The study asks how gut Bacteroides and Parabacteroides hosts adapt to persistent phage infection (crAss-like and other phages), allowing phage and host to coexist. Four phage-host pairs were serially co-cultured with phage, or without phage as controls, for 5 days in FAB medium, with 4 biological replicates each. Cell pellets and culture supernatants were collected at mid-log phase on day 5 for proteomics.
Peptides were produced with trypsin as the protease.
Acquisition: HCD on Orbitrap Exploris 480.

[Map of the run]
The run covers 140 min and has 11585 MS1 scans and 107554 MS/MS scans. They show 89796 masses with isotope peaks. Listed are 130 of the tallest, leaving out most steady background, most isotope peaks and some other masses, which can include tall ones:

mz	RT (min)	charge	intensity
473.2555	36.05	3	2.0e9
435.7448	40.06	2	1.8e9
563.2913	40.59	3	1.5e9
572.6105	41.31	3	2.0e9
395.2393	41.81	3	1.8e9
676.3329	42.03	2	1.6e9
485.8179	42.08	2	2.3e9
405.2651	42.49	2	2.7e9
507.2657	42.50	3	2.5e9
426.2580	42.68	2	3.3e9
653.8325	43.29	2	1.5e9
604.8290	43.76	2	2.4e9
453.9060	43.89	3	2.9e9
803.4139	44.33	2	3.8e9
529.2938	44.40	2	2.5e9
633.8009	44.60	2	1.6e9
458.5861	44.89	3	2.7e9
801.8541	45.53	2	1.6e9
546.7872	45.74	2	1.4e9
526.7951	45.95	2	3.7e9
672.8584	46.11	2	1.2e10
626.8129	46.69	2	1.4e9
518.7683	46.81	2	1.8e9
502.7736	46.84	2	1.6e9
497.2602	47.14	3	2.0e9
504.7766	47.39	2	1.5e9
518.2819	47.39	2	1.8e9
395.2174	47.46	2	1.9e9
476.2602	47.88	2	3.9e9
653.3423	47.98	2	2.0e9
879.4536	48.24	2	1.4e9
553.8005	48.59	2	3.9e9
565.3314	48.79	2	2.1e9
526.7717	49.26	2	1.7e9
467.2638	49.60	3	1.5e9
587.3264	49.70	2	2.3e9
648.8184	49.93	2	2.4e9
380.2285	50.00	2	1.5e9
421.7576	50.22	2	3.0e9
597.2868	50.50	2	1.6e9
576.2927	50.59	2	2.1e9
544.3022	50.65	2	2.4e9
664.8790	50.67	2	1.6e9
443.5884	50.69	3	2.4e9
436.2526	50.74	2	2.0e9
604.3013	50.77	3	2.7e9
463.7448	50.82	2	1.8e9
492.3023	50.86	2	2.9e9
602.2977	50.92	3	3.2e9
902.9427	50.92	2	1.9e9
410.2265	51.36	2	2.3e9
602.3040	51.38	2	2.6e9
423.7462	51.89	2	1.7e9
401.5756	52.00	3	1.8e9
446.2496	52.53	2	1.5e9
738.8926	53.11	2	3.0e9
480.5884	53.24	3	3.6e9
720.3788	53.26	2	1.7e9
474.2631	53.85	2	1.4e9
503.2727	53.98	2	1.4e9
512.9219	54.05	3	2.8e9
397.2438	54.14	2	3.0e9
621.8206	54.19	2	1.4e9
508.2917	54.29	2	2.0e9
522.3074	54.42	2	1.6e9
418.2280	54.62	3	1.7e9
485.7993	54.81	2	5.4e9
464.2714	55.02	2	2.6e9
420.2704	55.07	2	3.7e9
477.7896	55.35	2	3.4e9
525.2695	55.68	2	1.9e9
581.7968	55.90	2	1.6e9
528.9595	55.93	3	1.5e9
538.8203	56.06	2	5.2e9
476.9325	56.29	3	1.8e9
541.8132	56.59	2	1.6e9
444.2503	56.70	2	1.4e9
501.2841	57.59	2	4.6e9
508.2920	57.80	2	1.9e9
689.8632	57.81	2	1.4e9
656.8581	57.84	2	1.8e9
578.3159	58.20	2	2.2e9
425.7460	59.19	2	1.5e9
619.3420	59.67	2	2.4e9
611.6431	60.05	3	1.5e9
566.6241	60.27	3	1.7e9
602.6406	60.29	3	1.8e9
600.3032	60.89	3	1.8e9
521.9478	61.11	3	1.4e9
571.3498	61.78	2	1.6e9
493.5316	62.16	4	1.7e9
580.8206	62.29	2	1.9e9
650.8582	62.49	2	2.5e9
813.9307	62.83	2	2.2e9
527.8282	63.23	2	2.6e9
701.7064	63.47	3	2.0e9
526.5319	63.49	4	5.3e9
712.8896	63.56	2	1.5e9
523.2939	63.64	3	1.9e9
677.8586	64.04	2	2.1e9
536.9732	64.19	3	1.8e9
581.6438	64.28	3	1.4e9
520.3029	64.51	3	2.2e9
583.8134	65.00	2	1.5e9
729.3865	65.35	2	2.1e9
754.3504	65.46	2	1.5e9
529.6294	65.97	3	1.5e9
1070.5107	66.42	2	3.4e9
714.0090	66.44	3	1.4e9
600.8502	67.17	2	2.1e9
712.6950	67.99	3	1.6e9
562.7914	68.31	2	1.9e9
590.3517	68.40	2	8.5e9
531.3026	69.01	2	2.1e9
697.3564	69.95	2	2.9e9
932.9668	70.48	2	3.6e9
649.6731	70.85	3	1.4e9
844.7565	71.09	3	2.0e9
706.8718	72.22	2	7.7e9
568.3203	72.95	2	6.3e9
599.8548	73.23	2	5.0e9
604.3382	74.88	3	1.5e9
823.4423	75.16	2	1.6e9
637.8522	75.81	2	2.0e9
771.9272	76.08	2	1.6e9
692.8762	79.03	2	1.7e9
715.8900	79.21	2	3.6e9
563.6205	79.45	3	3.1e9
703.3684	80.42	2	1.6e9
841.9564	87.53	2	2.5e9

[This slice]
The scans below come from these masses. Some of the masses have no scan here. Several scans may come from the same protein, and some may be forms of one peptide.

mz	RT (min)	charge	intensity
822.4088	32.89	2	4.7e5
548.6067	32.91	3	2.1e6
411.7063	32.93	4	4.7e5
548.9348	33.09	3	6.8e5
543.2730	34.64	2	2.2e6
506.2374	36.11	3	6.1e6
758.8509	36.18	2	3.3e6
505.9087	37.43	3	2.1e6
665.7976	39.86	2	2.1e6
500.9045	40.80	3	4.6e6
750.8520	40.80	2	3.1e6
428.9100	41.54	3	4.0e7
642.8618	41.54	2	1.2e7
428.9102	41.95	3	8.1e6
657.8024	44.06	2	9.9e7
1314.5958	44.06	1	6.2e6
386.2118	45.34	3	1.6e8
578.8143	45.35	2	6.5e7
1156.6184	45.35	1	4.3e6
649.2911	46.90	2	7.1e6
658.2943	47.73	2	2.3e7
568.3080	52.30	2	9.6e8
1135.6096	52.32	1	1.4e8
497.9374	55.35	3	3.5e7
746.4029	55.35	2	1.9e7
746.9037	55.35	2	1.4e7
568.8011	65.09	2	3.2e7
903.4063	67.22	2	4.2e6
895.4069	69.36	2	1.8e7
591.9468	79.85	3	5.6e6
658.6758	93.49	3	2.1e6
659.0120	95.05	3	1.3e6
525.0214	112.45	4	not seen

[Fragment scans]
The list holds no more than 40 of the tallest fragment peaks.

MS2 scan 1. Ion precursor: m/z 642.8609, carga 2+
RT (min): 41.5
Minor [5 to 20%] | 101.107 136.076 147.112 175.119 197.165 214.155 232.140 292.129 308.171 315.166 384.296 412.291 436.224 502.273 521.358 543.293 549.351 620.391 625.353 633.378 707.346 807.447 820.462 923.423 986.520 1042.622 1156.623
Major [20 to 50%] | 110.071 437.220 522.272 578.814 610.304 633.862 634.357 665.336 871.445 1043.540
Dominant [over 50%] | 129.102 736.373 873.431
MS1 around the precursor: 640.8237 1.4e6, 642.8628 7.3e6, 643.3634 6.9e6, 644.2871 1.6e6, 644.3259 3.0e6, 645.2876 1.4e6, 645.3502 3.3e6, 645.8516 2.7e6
Fragment annotation:
ion	m/z
a1	101.107
Imm-H	110.071
Imm-Y	136.076
y1	175.119
y2	232.140
AYG internal	292.129
GIH internal	308.171
a4	384.296
b4	412.291
y8 2+	437.220
y5	502.273
a5	521.358
y10 2+	522.272
b5	549.351
y11 2+	578.814
b6	620.391
p-H2O 2+	633.862
y6	665.336
y7	736.373
y8	873.431
y9	986.520
y10	1043.540
y11	1156.623
Ranking: {"KLGIHAYGNVGR": "99%"}
Protein: 3-phosphoglycerate dehydrogenase (DWX27_20815, A0A3E4KRG3, Bacteroides intestinalis)

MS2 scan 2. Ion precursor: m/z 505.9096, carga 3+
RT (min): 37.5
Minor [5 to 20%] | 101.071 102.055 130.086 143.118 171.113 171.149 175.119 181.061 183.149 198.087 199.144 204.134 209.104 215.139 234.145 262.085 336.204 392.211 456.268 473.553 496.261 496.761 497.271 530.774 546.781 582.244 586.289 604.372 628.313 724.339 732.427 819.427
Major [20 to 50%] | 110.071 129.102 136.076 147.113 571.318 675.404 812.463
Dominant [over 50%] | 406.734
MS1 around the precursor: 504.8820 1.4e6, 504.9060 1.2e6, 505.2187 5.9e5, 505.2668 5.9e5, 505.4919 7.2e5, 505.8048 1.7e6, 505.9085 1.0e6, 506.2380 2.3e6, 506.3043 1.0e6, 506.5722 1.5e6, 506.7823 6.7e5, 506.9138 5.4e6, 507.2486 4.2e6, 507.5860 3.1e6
Fragment annotation:
ion	m/z
Imm-E	102.055
y1-H2O	129.102
y1-NH3	130.086
Imm-Y	136.076
y1	147.113
b2-CH4SO	198.087
y2	204.134
b2	262.085
y6	675.404
y7	732.427
Ranking: {"NM(+15.99)YNGTSGTELKGK": "90%"}
Protein: 3-phosphoglycerate dehydrogenase (DWX27_20815, A0A3E4KRG3, Bacteroides intestinalis)

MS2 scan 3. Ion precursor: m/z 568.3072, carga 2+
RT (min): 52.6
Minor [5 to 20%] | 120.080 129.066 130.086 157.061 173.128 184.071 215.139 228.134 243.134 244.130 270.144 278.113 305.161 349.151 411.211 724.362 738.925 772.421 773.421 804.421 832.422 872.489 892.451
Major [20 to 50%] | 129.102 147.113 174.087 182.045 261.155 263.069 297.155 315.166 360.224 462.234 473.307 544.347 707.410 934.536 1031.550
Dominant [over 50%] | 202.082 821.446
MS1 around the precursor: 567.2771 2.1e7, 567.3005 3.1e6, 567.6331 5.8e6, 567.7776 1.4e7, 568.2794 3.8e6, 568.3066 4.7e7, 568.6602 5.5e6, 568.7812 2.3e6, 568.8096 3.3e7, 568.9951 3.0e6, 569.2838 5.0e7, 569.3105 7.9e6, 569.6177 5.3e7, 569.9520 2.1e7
Fragment annotation:
ion	m/z
y1-H2O	129.102
y1-NH3	130.086
y1	147.113
a2	174.087
b2-H2O	184.071
b2	202.082
IN internal	228.134
y2-NH3	244.130
y2	261.155
NY internal	278.113
b3-H2O	297.155
b3	315.166
NYA internal	349.151
y3	360.224
INYA internal	462.234
y4	473.307
y5	544.347
y6	707.410
y7-NH3	804.421
y7	821.446
y8	934.536
Ranking: {"NSINYALVNK": "99%"}
Protein: 3-phosphoglycerate dehydrogenase (DWX27_20815, A0A3E4KRG3, Bacteroides intestinalis)

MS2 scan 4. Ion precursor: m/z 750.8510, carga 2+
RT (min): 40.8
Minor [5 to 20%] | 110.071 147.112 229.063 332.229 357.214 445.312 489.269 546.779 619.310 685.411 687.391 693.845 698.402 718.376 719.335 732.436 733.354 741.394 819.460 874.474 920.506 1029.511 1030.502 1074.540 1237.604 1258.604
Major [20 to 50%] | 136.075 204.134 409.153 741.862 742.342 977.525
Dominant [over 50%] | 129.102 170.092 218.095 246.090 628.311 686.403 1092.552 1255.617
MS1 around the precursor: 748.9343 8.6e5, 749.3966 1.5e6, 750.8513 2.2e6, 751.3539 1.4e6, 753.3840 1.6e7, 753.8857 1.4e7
Fragment annotation:
ion	m/z
y1-H2O	129.102
Imm-Y	136.075
y1	147.112
y2	204.134
a2	218.095
b2-NH3	229.063
b2	246.090
y3	332.229
b3	409.153
y4	445.312
y10 2+	489.269
y11 2+	546.779
y12-H2O 2+	619.310
y12 2+	628.311
p-NH3 2+	742.342
y8	819.460
y9	920.506
y10	977.525
y11-H2O	1074.540
y11	1092.552
y12-H2O	1237.604
y12	1255.617
Ranking: {"NMYN(+0.98)GTSGTELKGK": "99%"}
Protein: 3-phosphoglycerate dehydrogenase (DWX27_20815, A0A3E4KRG3, Bacteroides intestinalis)

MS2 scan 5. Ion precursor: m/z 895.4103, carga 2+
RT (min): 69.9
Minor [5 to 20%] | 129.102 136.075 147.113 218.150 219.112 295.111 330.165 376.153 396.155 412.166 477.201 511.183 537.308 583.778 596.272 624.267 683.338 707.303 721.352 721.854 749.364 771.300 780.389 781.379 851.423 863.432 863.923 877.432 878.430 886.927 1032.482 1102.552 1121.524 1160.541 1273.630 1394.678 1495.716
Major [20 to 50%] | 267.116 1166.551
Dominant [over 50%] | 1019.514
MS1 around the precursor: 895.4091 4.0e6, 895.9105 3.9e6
Fragment annotation:
ion	m/z
y1-H2O	129.102
Imm-Y	136.075
y1	147.113
y2	218.150
FA internal	219.112
a2	267.116
b2	295.111
TDI internal	330.165
DIM(+15.99) internal	376.153
b3	396.155
TDIM(+15.99) internal	477.201
b4	511.183
y5	537.308
y11 2+	583.778
a5	596.272
b5	624.267
b6-CH4SO	707.303
b6	771.300
y7	780.389
y8	851.423
y10	1019.514
y11-CH4SO	1102.552
y11	1166.551
y14	1495.716
Ranking: {"YMTDIM(+15.99)PAANETFAAK": "99%"}
Protein: 3-phosphoglycerate dehydrogenase (DWX27_20815, A0A3E4KRG3, Bacteroides intestinalis)

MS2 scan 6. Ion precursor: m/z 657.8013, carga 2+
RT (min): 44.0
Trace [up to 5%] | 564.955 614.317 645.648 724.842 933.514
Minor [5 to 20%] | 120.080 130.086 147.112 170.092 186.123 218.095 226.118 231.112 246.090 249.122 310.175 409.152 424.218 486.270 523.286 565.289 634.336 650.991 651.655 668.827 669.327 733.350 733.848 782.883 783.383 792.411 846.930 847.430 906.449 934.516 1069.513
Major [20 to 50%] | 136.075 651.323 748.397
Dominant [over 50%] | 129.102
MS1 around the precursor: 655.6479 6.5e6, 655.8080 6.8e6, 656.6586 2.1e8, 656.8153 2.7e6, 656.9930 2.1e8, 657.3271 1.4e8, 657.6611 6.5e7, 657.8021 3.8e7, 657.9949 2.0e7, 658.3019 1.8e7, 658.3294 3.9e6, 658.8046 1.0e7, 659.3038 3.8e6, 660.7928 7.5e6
Relative to scan 4, the neutral mass is about 186.10 Da lighter. Recurring here: that scan's b2, b3 and y1. Moved by the same mass: that scan's y11 to 906.449 (y9 here), y12 to 1069.513 (y10 here).
Fragment annotation:
ion	m/z
y1-H2O	129.102
y1-NH3	130.086
Imm-Y	136.075
y1	147.112
a2	218.095
b2	246.090
b3	409.152
y6	634.336
y8	792.411
y9	906.449
y10	1069.513
Ranking: {"NMYNGTSGTELK": "90%"}
Protein: 3-phosphoglycerate dehydrogenase (DWX27_20815, A0A3E4KRG3, Bacteroides intestinalis)
Likely interfering peptide: EFKVEC(+57.02)NQGKPQVNYK, 3+, precursor 656.66. Ions: y2 310.175, y3 424.218, y4 523.286, y6 748.397, y8 933.514

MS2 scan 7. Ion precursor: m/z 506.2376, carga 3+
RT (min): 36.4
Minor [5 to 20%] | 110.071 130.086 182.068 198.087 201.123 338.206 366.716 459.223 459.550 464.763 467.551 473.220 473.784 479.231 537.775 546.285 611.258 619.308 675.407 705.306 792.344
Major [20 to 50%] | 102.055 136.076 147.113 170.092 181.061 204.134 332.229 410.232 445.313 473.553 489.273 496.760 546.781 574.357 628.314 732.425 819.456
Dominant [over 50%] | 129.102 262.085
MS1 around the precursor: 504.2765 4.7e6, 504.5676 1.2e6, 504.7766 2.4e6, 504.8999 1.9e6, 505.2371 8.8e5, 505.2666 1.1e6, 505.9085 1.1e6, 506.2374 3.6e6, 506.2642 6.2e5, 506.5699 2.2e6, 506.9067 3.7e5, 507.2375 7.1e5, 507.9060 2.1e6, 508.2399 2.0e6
Relative to scan 2, this peptide measures about 0.98 Da heavier. Recurring here: that scan's b2, y1, y2, y6 and y7.
Fragment annotation:
ion	m/z
Imm-E	102.055
y1-H2O	129.102
y1-NH3	130.086
Imm-Y	136.076
y1	147.113
b2-CH4SO	198.087
y2	204.134
b2	262.085
y3	332.229
y6 2+	338.206
y7 2+	366.716
y8 2+	410.232
y4	445.313
y11-H2O 2+	537.775
y11 2+	546.781
y5	574.357
y12-H2O 2+	619.308
y12 2+	628.314
y6	675.407
y7	732.425
y8	819.456
Ranking: {"NM(+15.99)YN(+0.98)GTSGTELKGK": "95%"}
Protein: 3-phosphoglycerate dehydrogenase (DWX27_20815, A0A3E4KRG3, Bacteroides intestinalis)

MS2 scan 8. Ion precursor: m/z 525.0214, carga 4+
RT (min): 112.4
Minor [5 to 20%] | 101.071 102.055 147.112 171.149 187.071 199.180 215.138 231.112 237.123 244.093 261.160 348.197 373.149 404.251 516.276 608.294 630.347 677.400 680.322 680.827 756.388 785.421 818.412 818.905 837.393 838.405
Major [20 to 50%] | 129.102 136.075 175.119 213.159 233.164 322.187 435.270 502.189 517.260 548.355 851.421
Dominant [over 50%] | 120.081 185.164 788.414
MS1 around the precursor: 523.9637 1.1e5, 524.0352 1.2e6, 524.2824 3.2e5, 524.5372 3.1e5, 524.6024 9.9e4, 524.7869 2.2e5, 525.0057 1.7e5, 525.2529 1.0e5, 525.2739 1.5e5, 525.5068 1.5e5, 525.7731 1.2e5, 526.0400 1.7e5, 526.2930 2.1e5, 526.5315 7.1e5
Fragment annotation: none made
Ranking: unknown

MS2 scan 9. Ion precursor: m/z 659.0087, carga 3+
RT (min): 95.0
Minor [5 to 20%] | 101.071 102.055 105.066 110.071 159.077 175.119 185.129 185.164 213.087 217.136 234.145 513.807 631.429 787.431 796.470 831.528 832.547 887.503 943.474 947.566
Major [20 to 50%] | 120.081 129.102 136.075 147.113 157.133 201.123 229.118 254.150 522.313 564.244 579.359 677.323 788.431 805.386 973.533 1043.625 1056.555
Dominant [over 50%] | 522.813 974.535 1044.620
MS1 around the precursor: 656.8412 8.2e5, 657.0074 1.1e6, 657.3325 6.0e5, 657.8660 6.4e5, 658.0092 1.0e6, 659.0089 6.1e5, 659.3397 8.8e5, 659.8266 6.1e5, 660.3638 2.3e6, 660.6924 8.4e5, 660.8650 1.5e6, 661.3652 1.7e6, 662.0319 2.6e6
Fragment annotation:
ion	m/z
Imm-Q	101.071
Imm-E	102.055
y1	175.119
y4	564.244
y5	677.323
y6	805.386
b8	943.474
b9	1056.555
Ranking: {"KEVINETELIQLMEER at M+1": "90%"}
Protein: 3-phosphoglycerate dehydrogenase (DWX27_20815, A0A3E4KRG3, Bacteroides intestinalis)

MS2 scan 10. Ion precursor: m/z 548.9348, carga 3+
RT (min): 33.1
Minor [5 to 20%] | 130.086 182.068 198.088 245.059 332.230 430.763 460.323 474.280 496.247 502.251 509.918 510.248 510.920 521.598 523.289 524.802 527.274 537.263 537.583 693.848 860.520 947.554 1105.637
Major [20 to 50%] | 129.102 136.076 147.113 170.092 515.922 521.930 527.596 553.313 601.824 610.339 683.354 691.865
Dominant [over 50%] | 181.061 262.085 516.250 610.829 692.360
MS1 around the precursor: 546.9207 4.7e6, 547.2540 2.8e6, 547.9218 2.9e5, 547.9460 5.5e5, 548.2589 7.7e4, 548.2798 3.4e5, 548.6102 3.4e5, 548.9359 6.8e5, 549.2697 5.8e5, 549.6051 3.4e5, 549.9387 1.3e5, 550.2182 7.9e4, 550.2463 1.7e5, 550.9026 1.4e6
Compared with scan 7, the neutral mass is about 128.09 Da heavier. Recurring here: that scan's b2 and y1. Moved by the same mass, divided by the ion's charge: scan 7's y2 to 332.230 (y3 here), y3 to 460.323 (y4 here), y7 to 860.520 (y8 here), y7 2+ to 430.763 (y8 2+ here), y8 to 947.554 (y9 here).
Fragment annotation:
ion	m/z
y1-H2O	129.102
y1-NH3	130.086
Imm-Y	136.076
y1	147.113
b2-CH4SO	198.088
b2-NH3	245.059
b2	262.085
y3	332.230
y8 2+	430.763
y4	460.323
y9 2+	474.280
y14 3+	510.920
y10 2+	524.802
y11 2+	553.313
y12-H2O 2+	601.824
y12 2+	610.829
y13-H2O 2+	683.354
y13 2+	692.360
y8	860.520
y9	947.554
Ranking: {"NM(+15.99)YN(+0.98)GTSGTELKGKK": "98%"}
Protein: 3-phosphoglycerate dehydrogenase (DWX27_20815, A0A3E4KRG3, Bacteroides intestinalis)

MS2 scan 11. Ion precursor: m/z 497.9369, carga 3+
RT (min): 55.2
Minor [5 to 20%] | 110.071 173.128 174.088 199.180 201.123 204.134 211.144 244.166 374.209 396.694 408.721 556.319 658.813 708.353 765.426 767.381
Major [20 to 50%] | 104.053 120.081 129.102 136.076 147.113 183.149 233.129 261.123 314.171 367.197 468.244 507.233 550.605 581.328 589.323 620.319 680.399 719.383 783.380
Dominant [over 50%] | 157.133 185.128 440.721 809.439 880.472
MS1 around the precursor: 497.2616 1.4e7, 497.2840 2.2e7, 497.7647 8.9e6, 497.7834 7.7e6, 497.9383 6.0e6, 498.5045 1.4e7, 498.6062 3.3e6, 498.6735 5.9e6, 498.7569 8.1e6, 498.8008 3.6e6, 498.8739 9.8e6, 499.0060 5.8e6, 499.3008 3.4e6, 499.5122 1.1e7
Fragment annotation:
ion	m/z
Imm-M	104.053
y1-H2O	129.102
Imm-Y	136.076
y1	147.113
a2	174.088
y2	244.166
y10 2+	589.323
Ranking: {"NSINYALVNKMPK": "90%"}
Protein: 3-phosphoglycerate dehydrogenase (DWX27_20815, A0A3E4KRG3, Bacteroides intestinalis)
Likely interfering peptide: IAEVLTYGK, 2+, precursor 497.28. Ions: b2 185.128, y2 204.134, b3 314.171, y3 367.197, y4 468.244, y5 581.328, y6 680.399, y7 809.439, y8 880.472

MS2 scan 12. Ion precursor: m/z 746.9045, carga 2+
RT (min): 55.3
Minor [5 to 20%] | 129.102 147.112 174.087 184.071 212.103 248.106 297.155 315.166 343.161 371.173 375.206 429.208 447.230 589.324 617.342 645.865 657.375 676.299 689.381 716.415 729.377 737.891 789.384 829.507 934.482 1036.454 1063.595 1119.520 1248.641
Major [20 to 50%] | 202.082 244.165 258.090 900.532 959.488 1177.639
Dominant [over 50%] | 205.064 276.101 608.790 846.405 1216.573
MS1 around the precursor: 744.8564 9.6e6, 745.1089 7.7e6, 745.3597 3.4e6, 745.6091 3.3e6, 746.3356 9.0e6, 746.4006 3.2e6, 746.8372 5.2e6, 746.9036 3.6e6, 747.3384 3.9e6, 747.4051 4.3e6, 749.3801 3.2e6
Fragment annotation:
ion	m/z
y1-H2O	129.102
y1	147.112
a2	174.087
b2-H2O	184.071
b2	202.082
y2	244.165
b3-H2O	297.155
b3	315.166
y3	375.206
b4	429.208
y10 2+	589.324
y5	617.342
y11 2+	645.865
y12 2+	689.381
y6	716.415
p-NH3 2+	737.891
y8	900.532
y9	1063.595
y10	1177.639
b11	1248.641
Ranking: {"NSINYALVNKMPK at M+1": "99%"}
Protein: 3-phosphoglycerate dehydrogenase (DWX27_20815, A0A3E4KRG3, Bacteroides intestinalis)

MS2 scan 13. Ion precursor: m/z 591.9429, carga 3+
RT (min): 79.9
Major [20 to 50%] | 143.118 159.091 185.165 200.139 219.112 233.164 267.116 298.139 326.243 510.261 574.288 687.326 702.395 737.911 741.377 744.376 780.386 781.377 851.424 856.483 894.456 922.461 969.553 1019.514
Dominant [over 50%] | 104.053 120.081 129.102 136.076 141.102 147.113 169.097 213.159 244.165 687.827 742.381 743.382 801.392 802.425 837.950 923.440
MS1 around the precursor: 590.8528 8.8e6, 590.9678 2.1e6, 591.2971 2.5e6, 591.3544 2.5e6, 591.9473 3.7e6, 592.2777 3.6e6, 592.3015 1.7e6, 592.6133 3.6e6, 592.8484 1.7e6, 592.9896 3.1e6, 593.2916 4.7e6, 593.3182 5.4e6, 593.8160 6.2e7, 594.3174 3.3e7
Relative to scan 5, the neutral mass is about 16.00 Da lighter. The peaks in common include scan 5's y1, y7, y8 and y10.
Fragment annotation:
ion	m/z
Imm-M	104.053
Imm-F	120.081
y1-H2O	129.102
Imm-Y	136.076
y1	147.113
y2-H2O	200.139
a2	267.116
y10 2+	510.261
y7	780.386
y8	851.424
y9	922.461
y10	1019.514
Ranking: {"YMTDIMPAANETFAAK": "90%"}
Protein: 3-phosphoglycerate dehydrogenase (DWX27_20815, A0A3E4KRG3, Bacteroides intestinalis)

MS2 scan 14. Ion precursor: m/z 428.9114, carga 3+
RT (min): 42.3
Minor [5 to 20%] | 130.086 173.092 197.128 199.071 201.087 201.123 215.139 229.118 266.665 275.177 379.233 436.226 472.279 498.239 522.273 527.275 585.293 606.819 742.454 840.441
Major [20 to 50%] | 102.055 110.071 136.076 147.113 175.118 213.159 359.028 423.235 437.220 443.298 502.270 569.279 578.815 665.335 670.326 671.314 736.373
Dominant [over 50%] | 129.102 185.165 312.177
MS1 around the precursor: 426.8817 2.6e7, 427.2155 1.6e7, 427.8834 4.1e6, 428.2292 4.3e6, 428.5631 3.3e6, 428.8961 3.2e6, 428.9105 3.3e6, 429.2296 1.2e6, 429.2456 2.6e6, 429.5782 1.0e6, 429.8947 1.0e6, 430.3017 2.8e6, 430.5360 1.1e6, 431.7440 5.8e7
The same neutral mass as scan 1, at another charge. Recurring here: scan 1's y1, y5, y6, y7, y8 2+, y10 2+ and y11 2+.
Fragment annotation:
ion	m/z
Imm-H	110.071
Imm-Y	136.076
y1	175.118
b5-NH3 2+	266.665
b5 2+	275.177
p-NH3 3+	423.235
y8 2+	437.220
y5	502.270
y10 2+	522.273
y11 2+	578.815
y6	665.335
y7	736.373
Ranking: {"KLGIHAYGNVGR": "99%"}
Protein: 3-phosphoglycerate dehydrogenase (DWX27_20815, A0A3E4KRG3, Bacteroides intestinalis)

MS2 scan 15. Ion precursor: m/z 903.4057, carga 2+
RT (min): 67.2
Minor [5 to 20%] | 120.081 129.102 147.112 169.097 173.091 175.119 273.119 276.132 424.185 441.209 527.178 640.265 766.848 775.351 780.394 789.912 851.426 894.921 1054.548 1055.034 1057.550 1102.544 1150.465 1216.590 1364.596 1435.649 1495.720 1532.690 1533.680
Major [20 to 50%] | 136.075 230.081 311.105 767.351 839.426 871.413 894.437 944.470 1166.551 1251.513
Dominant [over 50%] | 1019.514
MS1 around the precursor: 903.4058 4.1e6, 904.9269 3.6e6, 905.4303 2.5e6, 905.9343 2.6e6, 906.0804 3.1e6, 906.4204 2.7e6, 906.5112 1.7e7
Against scan 5, the neutral mass is about 15.99 Da heavier. Recurring here: scan 5's y1, y7, y8, y10, y11 and y14. Shifted by that mass: scan 5's b2 to 311.105, b4 to 527.178, b5 to 640.265.
Fragment annotation:
ion	m/z
Imm-F	120.081
y1-H2O	129.102
Imm-Y	136.075
y1	147.112
PA internal	169.097
b2	311.105
b4	527.178
b5	640.265
y7	780.394
y8	851.426
p-CH4SO 2+	871.413
y10	1019.514
y11	1166.551
b11-H2O	1251.513
y14	1495.720
Ranking: {"YM(+15.99)TDIM(+15.99)PAANETFAAK": "90%"}
Protein: 3-phosphoglycerate dehydrogenase (DWX27_20815, A0A3E4KRG3, Bacteroides intestinalis)

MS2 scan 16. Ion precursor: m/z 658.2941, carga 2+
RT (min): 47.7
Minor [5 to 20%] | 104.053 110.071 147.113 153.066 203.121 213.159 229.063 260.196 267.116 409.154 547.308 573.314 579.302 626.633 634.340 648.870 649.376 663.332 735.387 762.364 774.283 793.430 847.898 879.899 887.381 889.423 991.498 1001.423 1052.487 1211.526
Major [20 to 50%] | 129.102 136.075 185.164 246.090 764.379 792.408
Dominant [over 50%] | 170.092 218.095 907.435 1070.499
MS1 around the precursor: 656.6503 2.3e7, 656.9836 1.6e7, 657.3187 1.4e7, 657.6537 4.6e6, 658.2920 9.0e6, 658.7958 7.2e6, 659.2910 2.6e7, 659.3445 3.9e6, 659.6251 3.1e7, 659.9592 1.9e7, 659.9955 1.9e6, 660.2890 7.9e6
Compared with scan 6, this peptide measures about 0.99 Da heavier. Shared peaks include scan 6's b2, b3, y1, y6 and y8. Moved by the same mass: scan 6's y9 to 907.435, y10 to 1070.499.
Fragment annotation:
ion	m/z
Imm-M	104.053
y1-H2O	129.102
Imm-Y	136.075
y1	147.113
a2	218.095
b2-NH3	229.063
b2	246.090
y2	260.196
b3	409.154
y5	547.308
y6	634.340
y7	735.387
y8	792.408
y9-H2O	889.423
y9	907.435
y10-H2O	1052.487
y10	1070.499
Ranking: {"NMYN(+0.98)GTSGTELK": "99%"}
Protein: 3-phosphoglycerate dehydrogenase (DWX27_20815, A0A3E4KRG3, Bacteroides intestinalis)

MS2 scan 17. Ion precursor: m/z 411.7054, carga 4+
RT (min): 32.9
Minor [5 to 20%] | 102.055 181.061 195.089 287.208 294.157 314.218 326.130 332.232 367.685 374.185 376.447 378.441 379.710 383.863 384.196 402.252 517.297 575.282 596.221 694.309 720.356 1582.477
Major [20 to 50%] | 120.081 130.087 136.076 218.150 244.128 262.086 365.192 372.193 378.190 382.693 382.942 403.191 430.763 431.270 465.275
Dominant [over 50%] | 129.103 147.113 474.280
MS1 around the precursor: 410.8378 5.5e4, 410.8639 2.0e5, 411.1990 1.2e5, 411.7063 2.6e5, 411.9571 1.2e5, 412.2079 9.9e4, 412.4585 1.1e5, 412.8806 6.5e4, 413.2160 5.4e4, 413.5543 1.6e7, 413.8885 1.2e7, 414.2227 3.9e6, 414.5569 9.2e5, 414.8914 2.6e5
Compared with scan 10, the neutral mass is about 0.99 Da lighter. Shared peaks include scan 10's b2, y1, y3, y8 2+ and y9 2+.
Fragment annotation:
ion	m/z
Imm-E	102.055
y1-H2O	129.103
y1-NH3	130.087
Imm-Y	136.076
y1	147.113
b2	262.086
y5 2+	287.208
y3-H2O	314.218
y3	332.232
y7 2+	402.252
y8 2+	430.763
y9-H2O 2+	465.275
y9 2+	474.280
b5	596.221
Ranking: {"NM(+15.99)YNGTSGTELKGKK": "99%"}
Protein: 3-phosphoglycerate dehydrogenase (DWX27_20815, A0A3E4KRG3, Bacteroides intestinalis)

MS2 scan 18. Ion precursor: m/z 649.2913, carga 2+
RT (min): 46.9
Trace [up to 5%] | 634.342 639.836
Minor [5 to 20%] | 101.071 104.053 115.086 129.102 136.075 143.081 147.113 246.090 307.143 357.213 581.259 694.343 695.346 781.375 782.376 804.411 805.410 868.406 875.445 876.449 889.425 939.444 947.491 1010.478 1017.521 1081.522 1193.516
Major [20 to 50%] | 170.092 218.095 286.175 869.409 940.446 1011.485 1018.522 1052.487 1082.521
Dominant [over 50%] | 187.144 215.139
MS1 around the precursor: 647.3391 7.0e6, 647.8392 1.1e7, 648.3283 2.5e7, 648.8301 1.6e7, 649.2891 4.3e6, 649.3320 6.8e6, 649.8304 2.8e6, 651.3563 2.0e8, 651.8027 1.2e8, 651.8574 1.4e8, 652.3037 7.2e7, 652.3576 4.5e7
Fragment annotation:
ion	m/z
Imm-M	104.053
y1-H2O	129.102
Imm-Y	136.075
y1	147.113
a2	218.095
b2	246.090
y6	634.342
y9	889.425
y10	1052.487
Ranking: {"NMYN(-17.03)GTSGTELK": "40%"}
Protein: 3-phosphoglycerate dehydrogenase (DWX27_20815, A0A3E4KRG3, Bacteroides intestinalis), if the peptide is right

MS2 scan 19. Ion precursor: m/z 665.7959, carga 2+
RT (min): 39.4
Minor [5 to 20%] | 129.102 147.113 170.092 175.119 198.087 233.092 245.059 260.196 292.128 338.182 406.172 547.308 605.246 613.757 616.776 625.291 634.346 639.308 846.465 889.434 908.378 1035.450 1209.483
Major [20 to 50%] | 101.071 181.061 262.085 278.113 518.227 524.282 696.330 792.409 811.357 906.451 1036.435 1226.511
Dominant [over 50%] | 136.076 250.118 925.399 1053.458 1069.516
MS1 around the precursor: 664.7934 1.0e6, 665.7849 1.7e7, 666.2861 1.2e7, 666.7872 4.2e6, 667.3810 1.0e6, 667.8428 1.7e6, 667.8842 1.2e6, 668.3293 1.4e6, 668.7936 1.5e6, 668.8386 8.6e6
Relative to scan 6, this peptide measures about 15.99 Da heavier. The peaks in common include that scan's y1, y6, y8, y9 and y10. Moved by the same mass: scan 6's b2 to 262.085.
Fragment annotation:
ion	m/z
y1-H2O	129.102
Imm-Y	136.076
y1	147.113
b2-CH4SO	198.087
b2-NH3	245.059
y2	260.196
b2	262.085
y5	547.308
y6	634.346
y8	792.409
y9	906.451
y10	1069.516
Ranking: {"NM(+15.99)YNGTSGTELK": "90%"}
Protein: 3-phosphoglycerate dehydrogenase (DWX27_20815, A0A3E4KRG3, Bacteroides intestinalis)
Likely interfering peptide: NYQNDGDSVYR, 2+, precursor 665.78. Ions: y1 175.119, b2 278.113, y2 338.182, b3 406.172, y4 524.282, y5 639.308, y6 696.330, y7 811.357, y8 925.399, y9 1053.458

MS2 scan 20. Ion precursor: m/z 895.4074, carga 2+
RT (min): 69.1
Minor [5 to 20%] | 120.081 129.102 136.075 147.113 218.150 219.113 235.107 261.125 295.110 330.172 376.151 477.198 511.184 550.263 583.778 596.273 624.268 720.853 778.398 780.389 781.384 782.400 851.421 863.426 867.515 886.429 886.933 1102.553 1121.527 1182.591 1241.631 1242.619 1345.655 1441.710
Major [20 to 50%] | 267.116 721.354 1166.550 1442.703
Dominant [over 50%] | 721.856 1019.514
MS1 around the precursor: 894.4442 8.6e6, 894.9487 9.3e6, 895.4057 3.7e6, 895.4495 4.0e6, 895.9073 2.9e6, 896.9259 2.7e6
Same precursor as scan 5. Shared peaks include scan 5's b5, y1, y2, y7, y8, y10, y11 and y11 2+.
Fragment annotation:
ion	m/z
Imm-F	120.081
y1-H2O	129.102
Imm-Y	136.075
y1	147.113
y2	218.150
a2	267.116
b2	295.110
DIM(+15.99) internal	376.151
TDIM(+15.99) internal	477.198
b4	511.184
y11 2+	583.778
a5	596.273
b5	624.268
y7	780.389
y8	851.421
y10	1019.514
y11-CH4SO	1102.553
y11	1166.550
Ranking: {"YMTDIM(+15.99)PAANETFAAK": "99%"}
Protein: 3-phosphoglycerate dehydrogenase (DWX27_20815, A0A3E4KRG3, Bacteroides intestinalis)

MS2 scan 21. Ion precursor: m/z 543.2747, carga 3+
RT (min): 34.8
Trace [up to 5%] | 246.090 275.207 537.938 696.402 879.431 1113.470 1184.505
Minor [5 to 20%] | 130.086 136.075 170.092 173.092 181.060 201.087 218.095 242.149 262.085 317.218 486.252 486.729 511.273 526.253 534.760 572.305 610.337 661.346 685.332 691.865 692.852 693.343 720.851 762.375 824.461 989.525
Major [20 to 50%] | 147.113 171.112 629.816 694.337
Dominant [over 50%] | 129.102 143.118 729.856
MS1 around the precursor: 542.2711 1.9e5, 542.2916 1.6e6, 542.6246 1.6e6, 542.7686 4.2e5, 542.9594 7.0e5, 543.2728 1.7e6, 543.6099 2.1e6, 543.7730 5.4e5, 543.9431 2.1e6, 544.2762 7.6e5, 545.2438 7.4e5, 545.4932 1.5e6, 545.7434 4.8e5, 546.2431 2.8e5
Against scan 4, the neutral mass is about 127.11 Da heavier. Shared peaks include that scan's b2 and y1. Moved by the same mass, divided by the ion's charge: scan 4's y11 2+ to 610.337 (y12 2+ here), y12 2+ to 691.865 (y13 2+ here).
Fragment annotation:
ion	m/z
y1-H2O	129.102
y1-NH3	130.086
Imm-Y	136.075
y1	147.113
a2	218.095
b2	246.090
y2	275.207
y12 2+	610.337
y13 2+	691.865
Ranking: {"NMYNGTSGTELKGKK": "90%"}
Protein: 3-phosphoglycerate dehydrogenase (DWX27_20815, A0A3E4KRG3, Bacteroides intestinalis)

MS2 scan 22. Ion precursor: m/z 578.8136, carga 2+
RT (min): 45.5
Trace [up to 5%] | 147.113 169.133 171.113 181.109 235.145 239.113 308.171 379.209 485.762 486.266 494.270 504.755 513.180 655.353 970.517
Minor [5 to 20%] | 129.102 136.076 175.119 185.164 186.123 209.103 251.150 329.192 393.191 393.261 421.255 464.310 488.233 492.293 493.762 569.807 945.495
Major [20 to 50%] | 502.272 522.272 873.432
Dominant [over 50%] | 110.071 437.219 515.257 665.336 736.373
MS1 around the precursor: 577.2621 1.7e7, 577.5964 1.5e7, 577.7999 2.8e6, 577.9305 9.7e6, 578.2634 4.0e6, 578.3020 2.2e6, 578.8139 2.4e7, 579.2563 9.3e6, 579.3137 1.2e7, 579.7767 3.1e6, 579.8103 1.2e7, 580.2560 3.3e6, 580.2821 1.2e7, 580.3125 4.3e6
Compared with scan 1, the neutral mass is about 128.09 Da lighter. The peaks in common include that scan's y1, y5, y6, y7, y8, y8 2+ and y10 2+. Shifted by that mass: scan 1's b5 to 421.255 (b4 here), b6 to 492.293 (b5 here).
Fragment annotation:
ion	m/z
Imm-H	110.071
Imm-Y	136.076
b2	171.113
y1	175.119
HA-CO internal	181.109
HA internal	209.103
IH internal	251.150
GIH internal	308.171
GIHA internal	379.209
a4	393.261
b4	421.255
y8 2+	437.219
b5	492.293
y9 2+	493.762
y5	502.272
y10 2+	522.272
p-H2O 2+	569.807
b6	655.353
y6	665.336
y7	736.373
y8	873.432
Ranking: {"LGIHAYGNVGR": "99%"}
Protein: 3-phosphoglycerate dehydrogenase (DWX27_20815, A0A3E4KRG3, Bacteroides intestinalis)

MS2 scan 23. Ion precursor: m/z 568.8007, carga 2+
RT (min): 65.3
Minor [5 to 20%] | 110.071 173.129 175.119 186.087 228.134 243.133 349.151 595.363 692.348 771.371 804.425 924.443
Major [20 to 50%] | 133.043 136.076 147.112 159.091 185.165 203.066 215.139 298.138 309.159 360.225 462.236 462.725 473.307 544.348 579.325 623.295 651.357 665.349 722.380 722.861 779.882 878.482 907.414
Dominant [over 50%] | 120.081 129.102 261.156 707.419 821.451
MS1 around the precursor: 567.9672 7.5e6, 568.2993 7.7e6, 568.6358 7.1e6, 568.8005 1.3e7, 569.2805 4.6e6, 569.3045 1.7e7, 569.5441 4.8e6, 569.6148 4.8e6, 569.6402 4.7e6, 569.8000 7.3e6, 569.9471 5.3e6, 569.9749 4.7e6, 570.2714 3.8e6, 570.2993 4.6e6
Against scan 3, the neutral mass is about 0.99 Da heavier. Shared peaks include scan 3's y1, y2, y3, y4, y5, y6 and y7. Moved by the same mass: scan 3's b2 to 203.066.
Fragment annotation:
ion	m/z
y1-H2O	129.102
Imm-Y	136.076
y1	147.112
b2	203.066
y2	261.156
b3-H2O	298.138
NYA internal	349.151
y3	360.225
INYA internal	462.236
y4	473.307
y5	544.348
y6	707.419
y7-NH3	804.425
y7	821.451
Ranking: {"N(+0.98)SINYALVNK": "98%"}
Protein: 3-phosphoglycerate dehydrogenase (DWX27_20815, A0A3E4KRG3, Bacteroides intestinalis)

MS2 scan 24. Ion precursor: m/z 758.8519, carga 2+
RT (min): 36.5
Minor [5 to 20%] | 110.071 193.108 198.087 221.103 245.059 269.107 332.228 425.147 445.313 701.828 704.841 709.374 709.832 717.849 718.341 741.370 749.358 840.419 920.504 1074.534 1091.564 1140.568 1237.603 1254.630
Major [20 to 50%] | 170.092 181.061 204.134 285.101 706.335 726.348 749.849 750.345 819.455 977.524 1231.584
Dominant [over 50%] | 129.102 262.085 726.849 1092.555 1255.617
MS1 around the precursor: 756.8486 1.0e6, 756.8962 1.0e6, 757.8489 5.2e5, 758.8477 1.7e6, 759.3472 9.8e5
The same neutral mass as scan 7, in a different charge state and at about the same time. Shared peaks include scan 7's b2, y2, y3, y4 and y8.
Fragment annotation:
ion	m/z
y1-H2O	129.102
b2-CH4SO	198.087
y2	204.134
b2-NH3	245.059
b2	262.085
y3	332.228
b3	425.147
y4	445.313
y13 2+	701.828
p-CH4SO 2+	726.849
p-H2O 2+	749.849
p-H2O 2+ M+1	750.345
y8	819.455
y9	920.504
y10	977.524
y11-H2O	1074.534
y11	1092.555
y12-H2O	1237.603
y12	1255.617
Ranking: {"NM(+15.99)YN(+0.98)GTSGTELKGK": "99%"}
Protein: 3-phosphoglycerate dehydrogenase (DWX27_20815, A0A3E4KRG3, Bacteroides intestinalis)

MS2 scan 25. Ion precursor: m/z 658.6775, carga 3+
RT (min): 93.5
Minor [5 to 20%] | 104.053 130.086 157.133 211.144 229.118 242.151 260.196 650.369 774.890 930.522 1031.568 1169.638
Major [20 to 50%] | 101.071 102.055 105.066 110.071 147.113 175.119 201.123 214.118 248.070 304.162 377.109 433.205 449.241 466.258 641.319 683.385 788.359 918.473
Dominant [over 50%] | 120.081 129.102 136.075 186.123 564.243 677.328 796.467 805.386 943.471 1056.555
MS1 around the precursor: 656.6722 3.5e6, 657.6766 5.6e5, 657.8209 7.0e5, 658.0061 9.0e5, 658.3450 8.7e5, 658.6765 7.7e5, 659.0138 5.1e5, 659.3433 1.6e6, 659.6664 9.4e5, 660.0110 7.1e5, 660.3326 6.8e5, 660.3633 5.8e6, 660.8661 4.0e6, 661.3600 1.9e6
Fragment annotation:
ion	m/z
Imm-Q	101.071
Imm-E	102.055
Imm-M	104.053
y1	175.119
y2	304.162
y3	433.205
y4	564.243
y5	677.328
y6-NH3	788.359
y6	805.386
y7	918.473
b8	943.471
b9	1056.555
b10	1169.638
Ranking: {"KEVINETELIQLMEER": "99%"}
Protein: 3-phosphoglycerate dehydrogenase (DWX27_20815, A0A3E4KRG3, Bacteroides intestinalis)

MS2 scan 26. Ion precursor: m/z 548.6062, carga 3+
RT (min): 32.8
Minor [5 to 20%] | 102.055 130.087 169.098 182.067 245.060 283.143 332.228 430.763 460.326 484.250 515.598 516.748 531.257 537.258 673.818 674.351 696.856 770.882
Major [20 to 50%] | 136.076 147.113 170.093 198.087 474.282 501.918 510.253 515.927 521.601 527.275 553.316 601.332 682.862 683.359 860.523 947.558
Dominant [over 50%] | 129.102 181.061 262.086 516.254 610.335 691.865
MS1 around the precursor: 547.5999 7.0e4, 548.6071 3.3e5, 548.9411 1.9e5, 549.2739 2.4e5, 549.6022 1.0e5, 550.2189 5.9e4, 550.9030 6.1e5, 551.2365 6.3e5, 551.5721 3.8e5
The same neutral mass as scan 17, at another charge and at about the same time. Recurring here: scan 17's b2, y1, y3, y8 2+ and y9 2+.
Fragment annotation:
ion	m/z
Imm-E	102.055
y1-H2O	129.102
y1-NH3	130.087
Imm-Y	136.076
y1	147.113
b2-CH4SO	198.087
b2-NH3	245.060
b2	262.086
y3	332.228
y8 2+	430.763
y4	460.326
y9 2+	474.282
p-CH4SO 3+	527.275
y11 2+	553.316
y12-H2O 2+	601.332
y12 2+	610.335
y13-H2O 2+	682.862
y13-NH3 2+	683.359
y13 2+	691.865
y8	860.523
y9	947.558
Ranking: {"NM(+15.99)YNGTSGTELKGKK": "99%"}
Protein: 3-phosphoglycerate dehydrogenase (DWX27_20815, A0A3E4KRG3, Bacteroides intestinalis)

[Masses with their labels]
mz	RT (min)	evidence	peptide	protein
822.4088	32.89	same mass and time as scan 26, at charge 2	NM(+15.99)YNGTSGTELKGKK	3-phosphoglycerate dehydrogenase (A0A3E4KRG3)
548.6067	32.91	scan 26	NM(+15.99)YNGTSGTELKGKK	3-phosphoglycerate dehydrogenase (A0A3E4KRG3)
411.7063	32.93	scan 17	NM(+15.99)YNGTSGTELKGKK	3-phosphoglycerate dehydrogenase (A0A3E4KRG3)
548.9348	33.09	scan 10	NM(+15.99)YN(+0.98)GTSGTELKGKK	3-phosphoglycerate dehydrogenase (A0A3E4KRG3)
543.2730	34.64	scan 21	NMYNGTSGTELKGKK	3-phosphoglycerate dehydrogenase (A0A3E4KRG3)
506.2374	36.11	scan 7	NM(+15.99)YN(+0.98)GTSGTELKGK	3-phosphoglycerate dehydrogenase (A0A3E4KRG3)
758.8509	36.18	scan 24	NM(+15.99)YN(+0.98)GTSGTELKGK	3-phosphoglycerate dehydrogenase (A0A3E4KRG3)
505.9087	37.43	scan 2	NM(+15.99)YNGTSGTELKGK	3-phosphoglycerate dehydrogenase (A0A3E4KRG3)
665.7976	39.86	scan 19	NM(+15.99)YNGTSGTELK	3-phosphoglycerate dehydrogenase (A0A3E4KRG3)
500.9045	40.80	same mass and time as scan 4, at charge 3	NMYN(+0.98)GTSGTELKGK	3-phosphoglycerate dehydrogenase (A0A3E4KRG3)
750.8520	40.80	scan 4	NMYN(+0.98)GTSGTELKGK	3-phosphoglycerate dehydrogenase (A0A3E4KRG3)
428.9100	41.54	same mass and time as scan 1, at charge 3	KLGIHAYGNVGR	3-phosphoglycerate dehydrogenase (A0A3E4KRG3)
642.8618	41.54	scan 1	KLGIHAYGNVGR	3-phosphoglycerate dehydrogenase (A0A3E4KRG3)
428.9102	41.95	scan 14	KLGIHAYGNVGR	3-phosphoglycerate dehydrogenase (A0A3E4KRG3)
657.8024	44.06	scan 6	NMYNGTSGTELK	3-phosphoglycerate dehydrogenase (A0A3E4KRG3)
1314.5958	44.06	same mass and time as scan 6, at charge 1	NMYNGTSGTELK	3-phosphoglycerate dehydrogenase (A0A3E4KRG3)
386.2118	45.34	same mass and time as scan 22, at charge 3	LGIHAYGNVGR	3-phosphoglycerate dehydrogenase (A0A3E4KRG3)
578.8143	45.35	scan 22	LGIHAYGNVGR	3-phosphoglycerate dehydrogenase (A0A3E4KRG3)
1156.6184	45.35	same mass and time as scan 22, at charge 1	LGIHAYGNVGR	3-phosphoglycerate dehydrogenase (A0A3E4KRG3)
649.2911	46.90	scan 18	NMYN(-17.03)GTSGTELK (only a guess)	3-phosphoglycerate dehydrogenase (A0A3E4KRG3), if the peptide is right
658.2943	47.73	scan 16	NMYN(+0.98)GTSGTELK	3-phosphoglycerate dehydrogenase (A0A3E4KRG3)
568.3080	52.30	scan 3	NSINYALVNK	3-phosphoglycerate dehydrogenase (A0A3E4KRG3)
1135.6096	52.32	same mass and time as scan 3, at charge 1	NSINYALVNK	3-phosphoglycerate dehydrogenase (A0A3E4KRG3)
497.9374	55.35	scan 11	NSINYALVNKMPK	3-phosphoglycerate dehydrogenase (A0A3E4KRG3)
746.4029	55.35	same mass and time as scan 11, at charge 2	NSINYALVNKMPK	3-phosphoglycerate dehydrogenase (A0A3E4KRG3)
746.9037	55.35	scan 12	NSINYALVNKMPK at M+1	3-phosphoglycerate dehydrogenase (A0A3E4KRG3)
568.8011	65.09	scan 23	N(+0.98)SINYALVNK	3-phosphoglycerate dehydrogenase (A0A3E4KRG3)
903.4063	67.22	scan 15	YM(+15.99)TDIM(+15.99)PAANETFAAK	3-phosphoglycerate dehydrogenase (A0A3E4KRG3)
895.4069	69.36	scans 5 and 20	YMTDIM(+15.99)PAANETFAAK	3-phosphoglycerate dehydrogenase (A0A3E4KRG3)
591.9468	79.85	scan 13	YMTDIMPAANETFAAK	3-phosphoglycerate dehydrogenase (A0A3E4KRG3)
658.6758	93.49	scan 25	KEVINETELIQLMEER	3-phosphoglycerate dehydrogenase (A0A3E4KRG3)
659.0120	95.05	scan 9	KEVINETELIQLMEER at M+1	3-phosphoglycerate dehydrogenase (A0A3E4KRG3)
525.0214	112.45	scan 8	unknown	-

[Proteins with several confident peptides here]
- Scans 1, 2, 3, 4, 5, 6, 7, 9, 10, 11, 12, 13, 14, 15, 16, 17, 19, 20, 21, 22, 23, 24, 25 and 26: 9 peptides of 3-phosphoglycerate dehydrogenase (DWX27_20815, A0A3E4KRG3, Bacteroides intestinalis). These scans cover residues 120-145, 203-215, 225-240 and 245-260 of its 307 residues. Scan 18 may belong here too.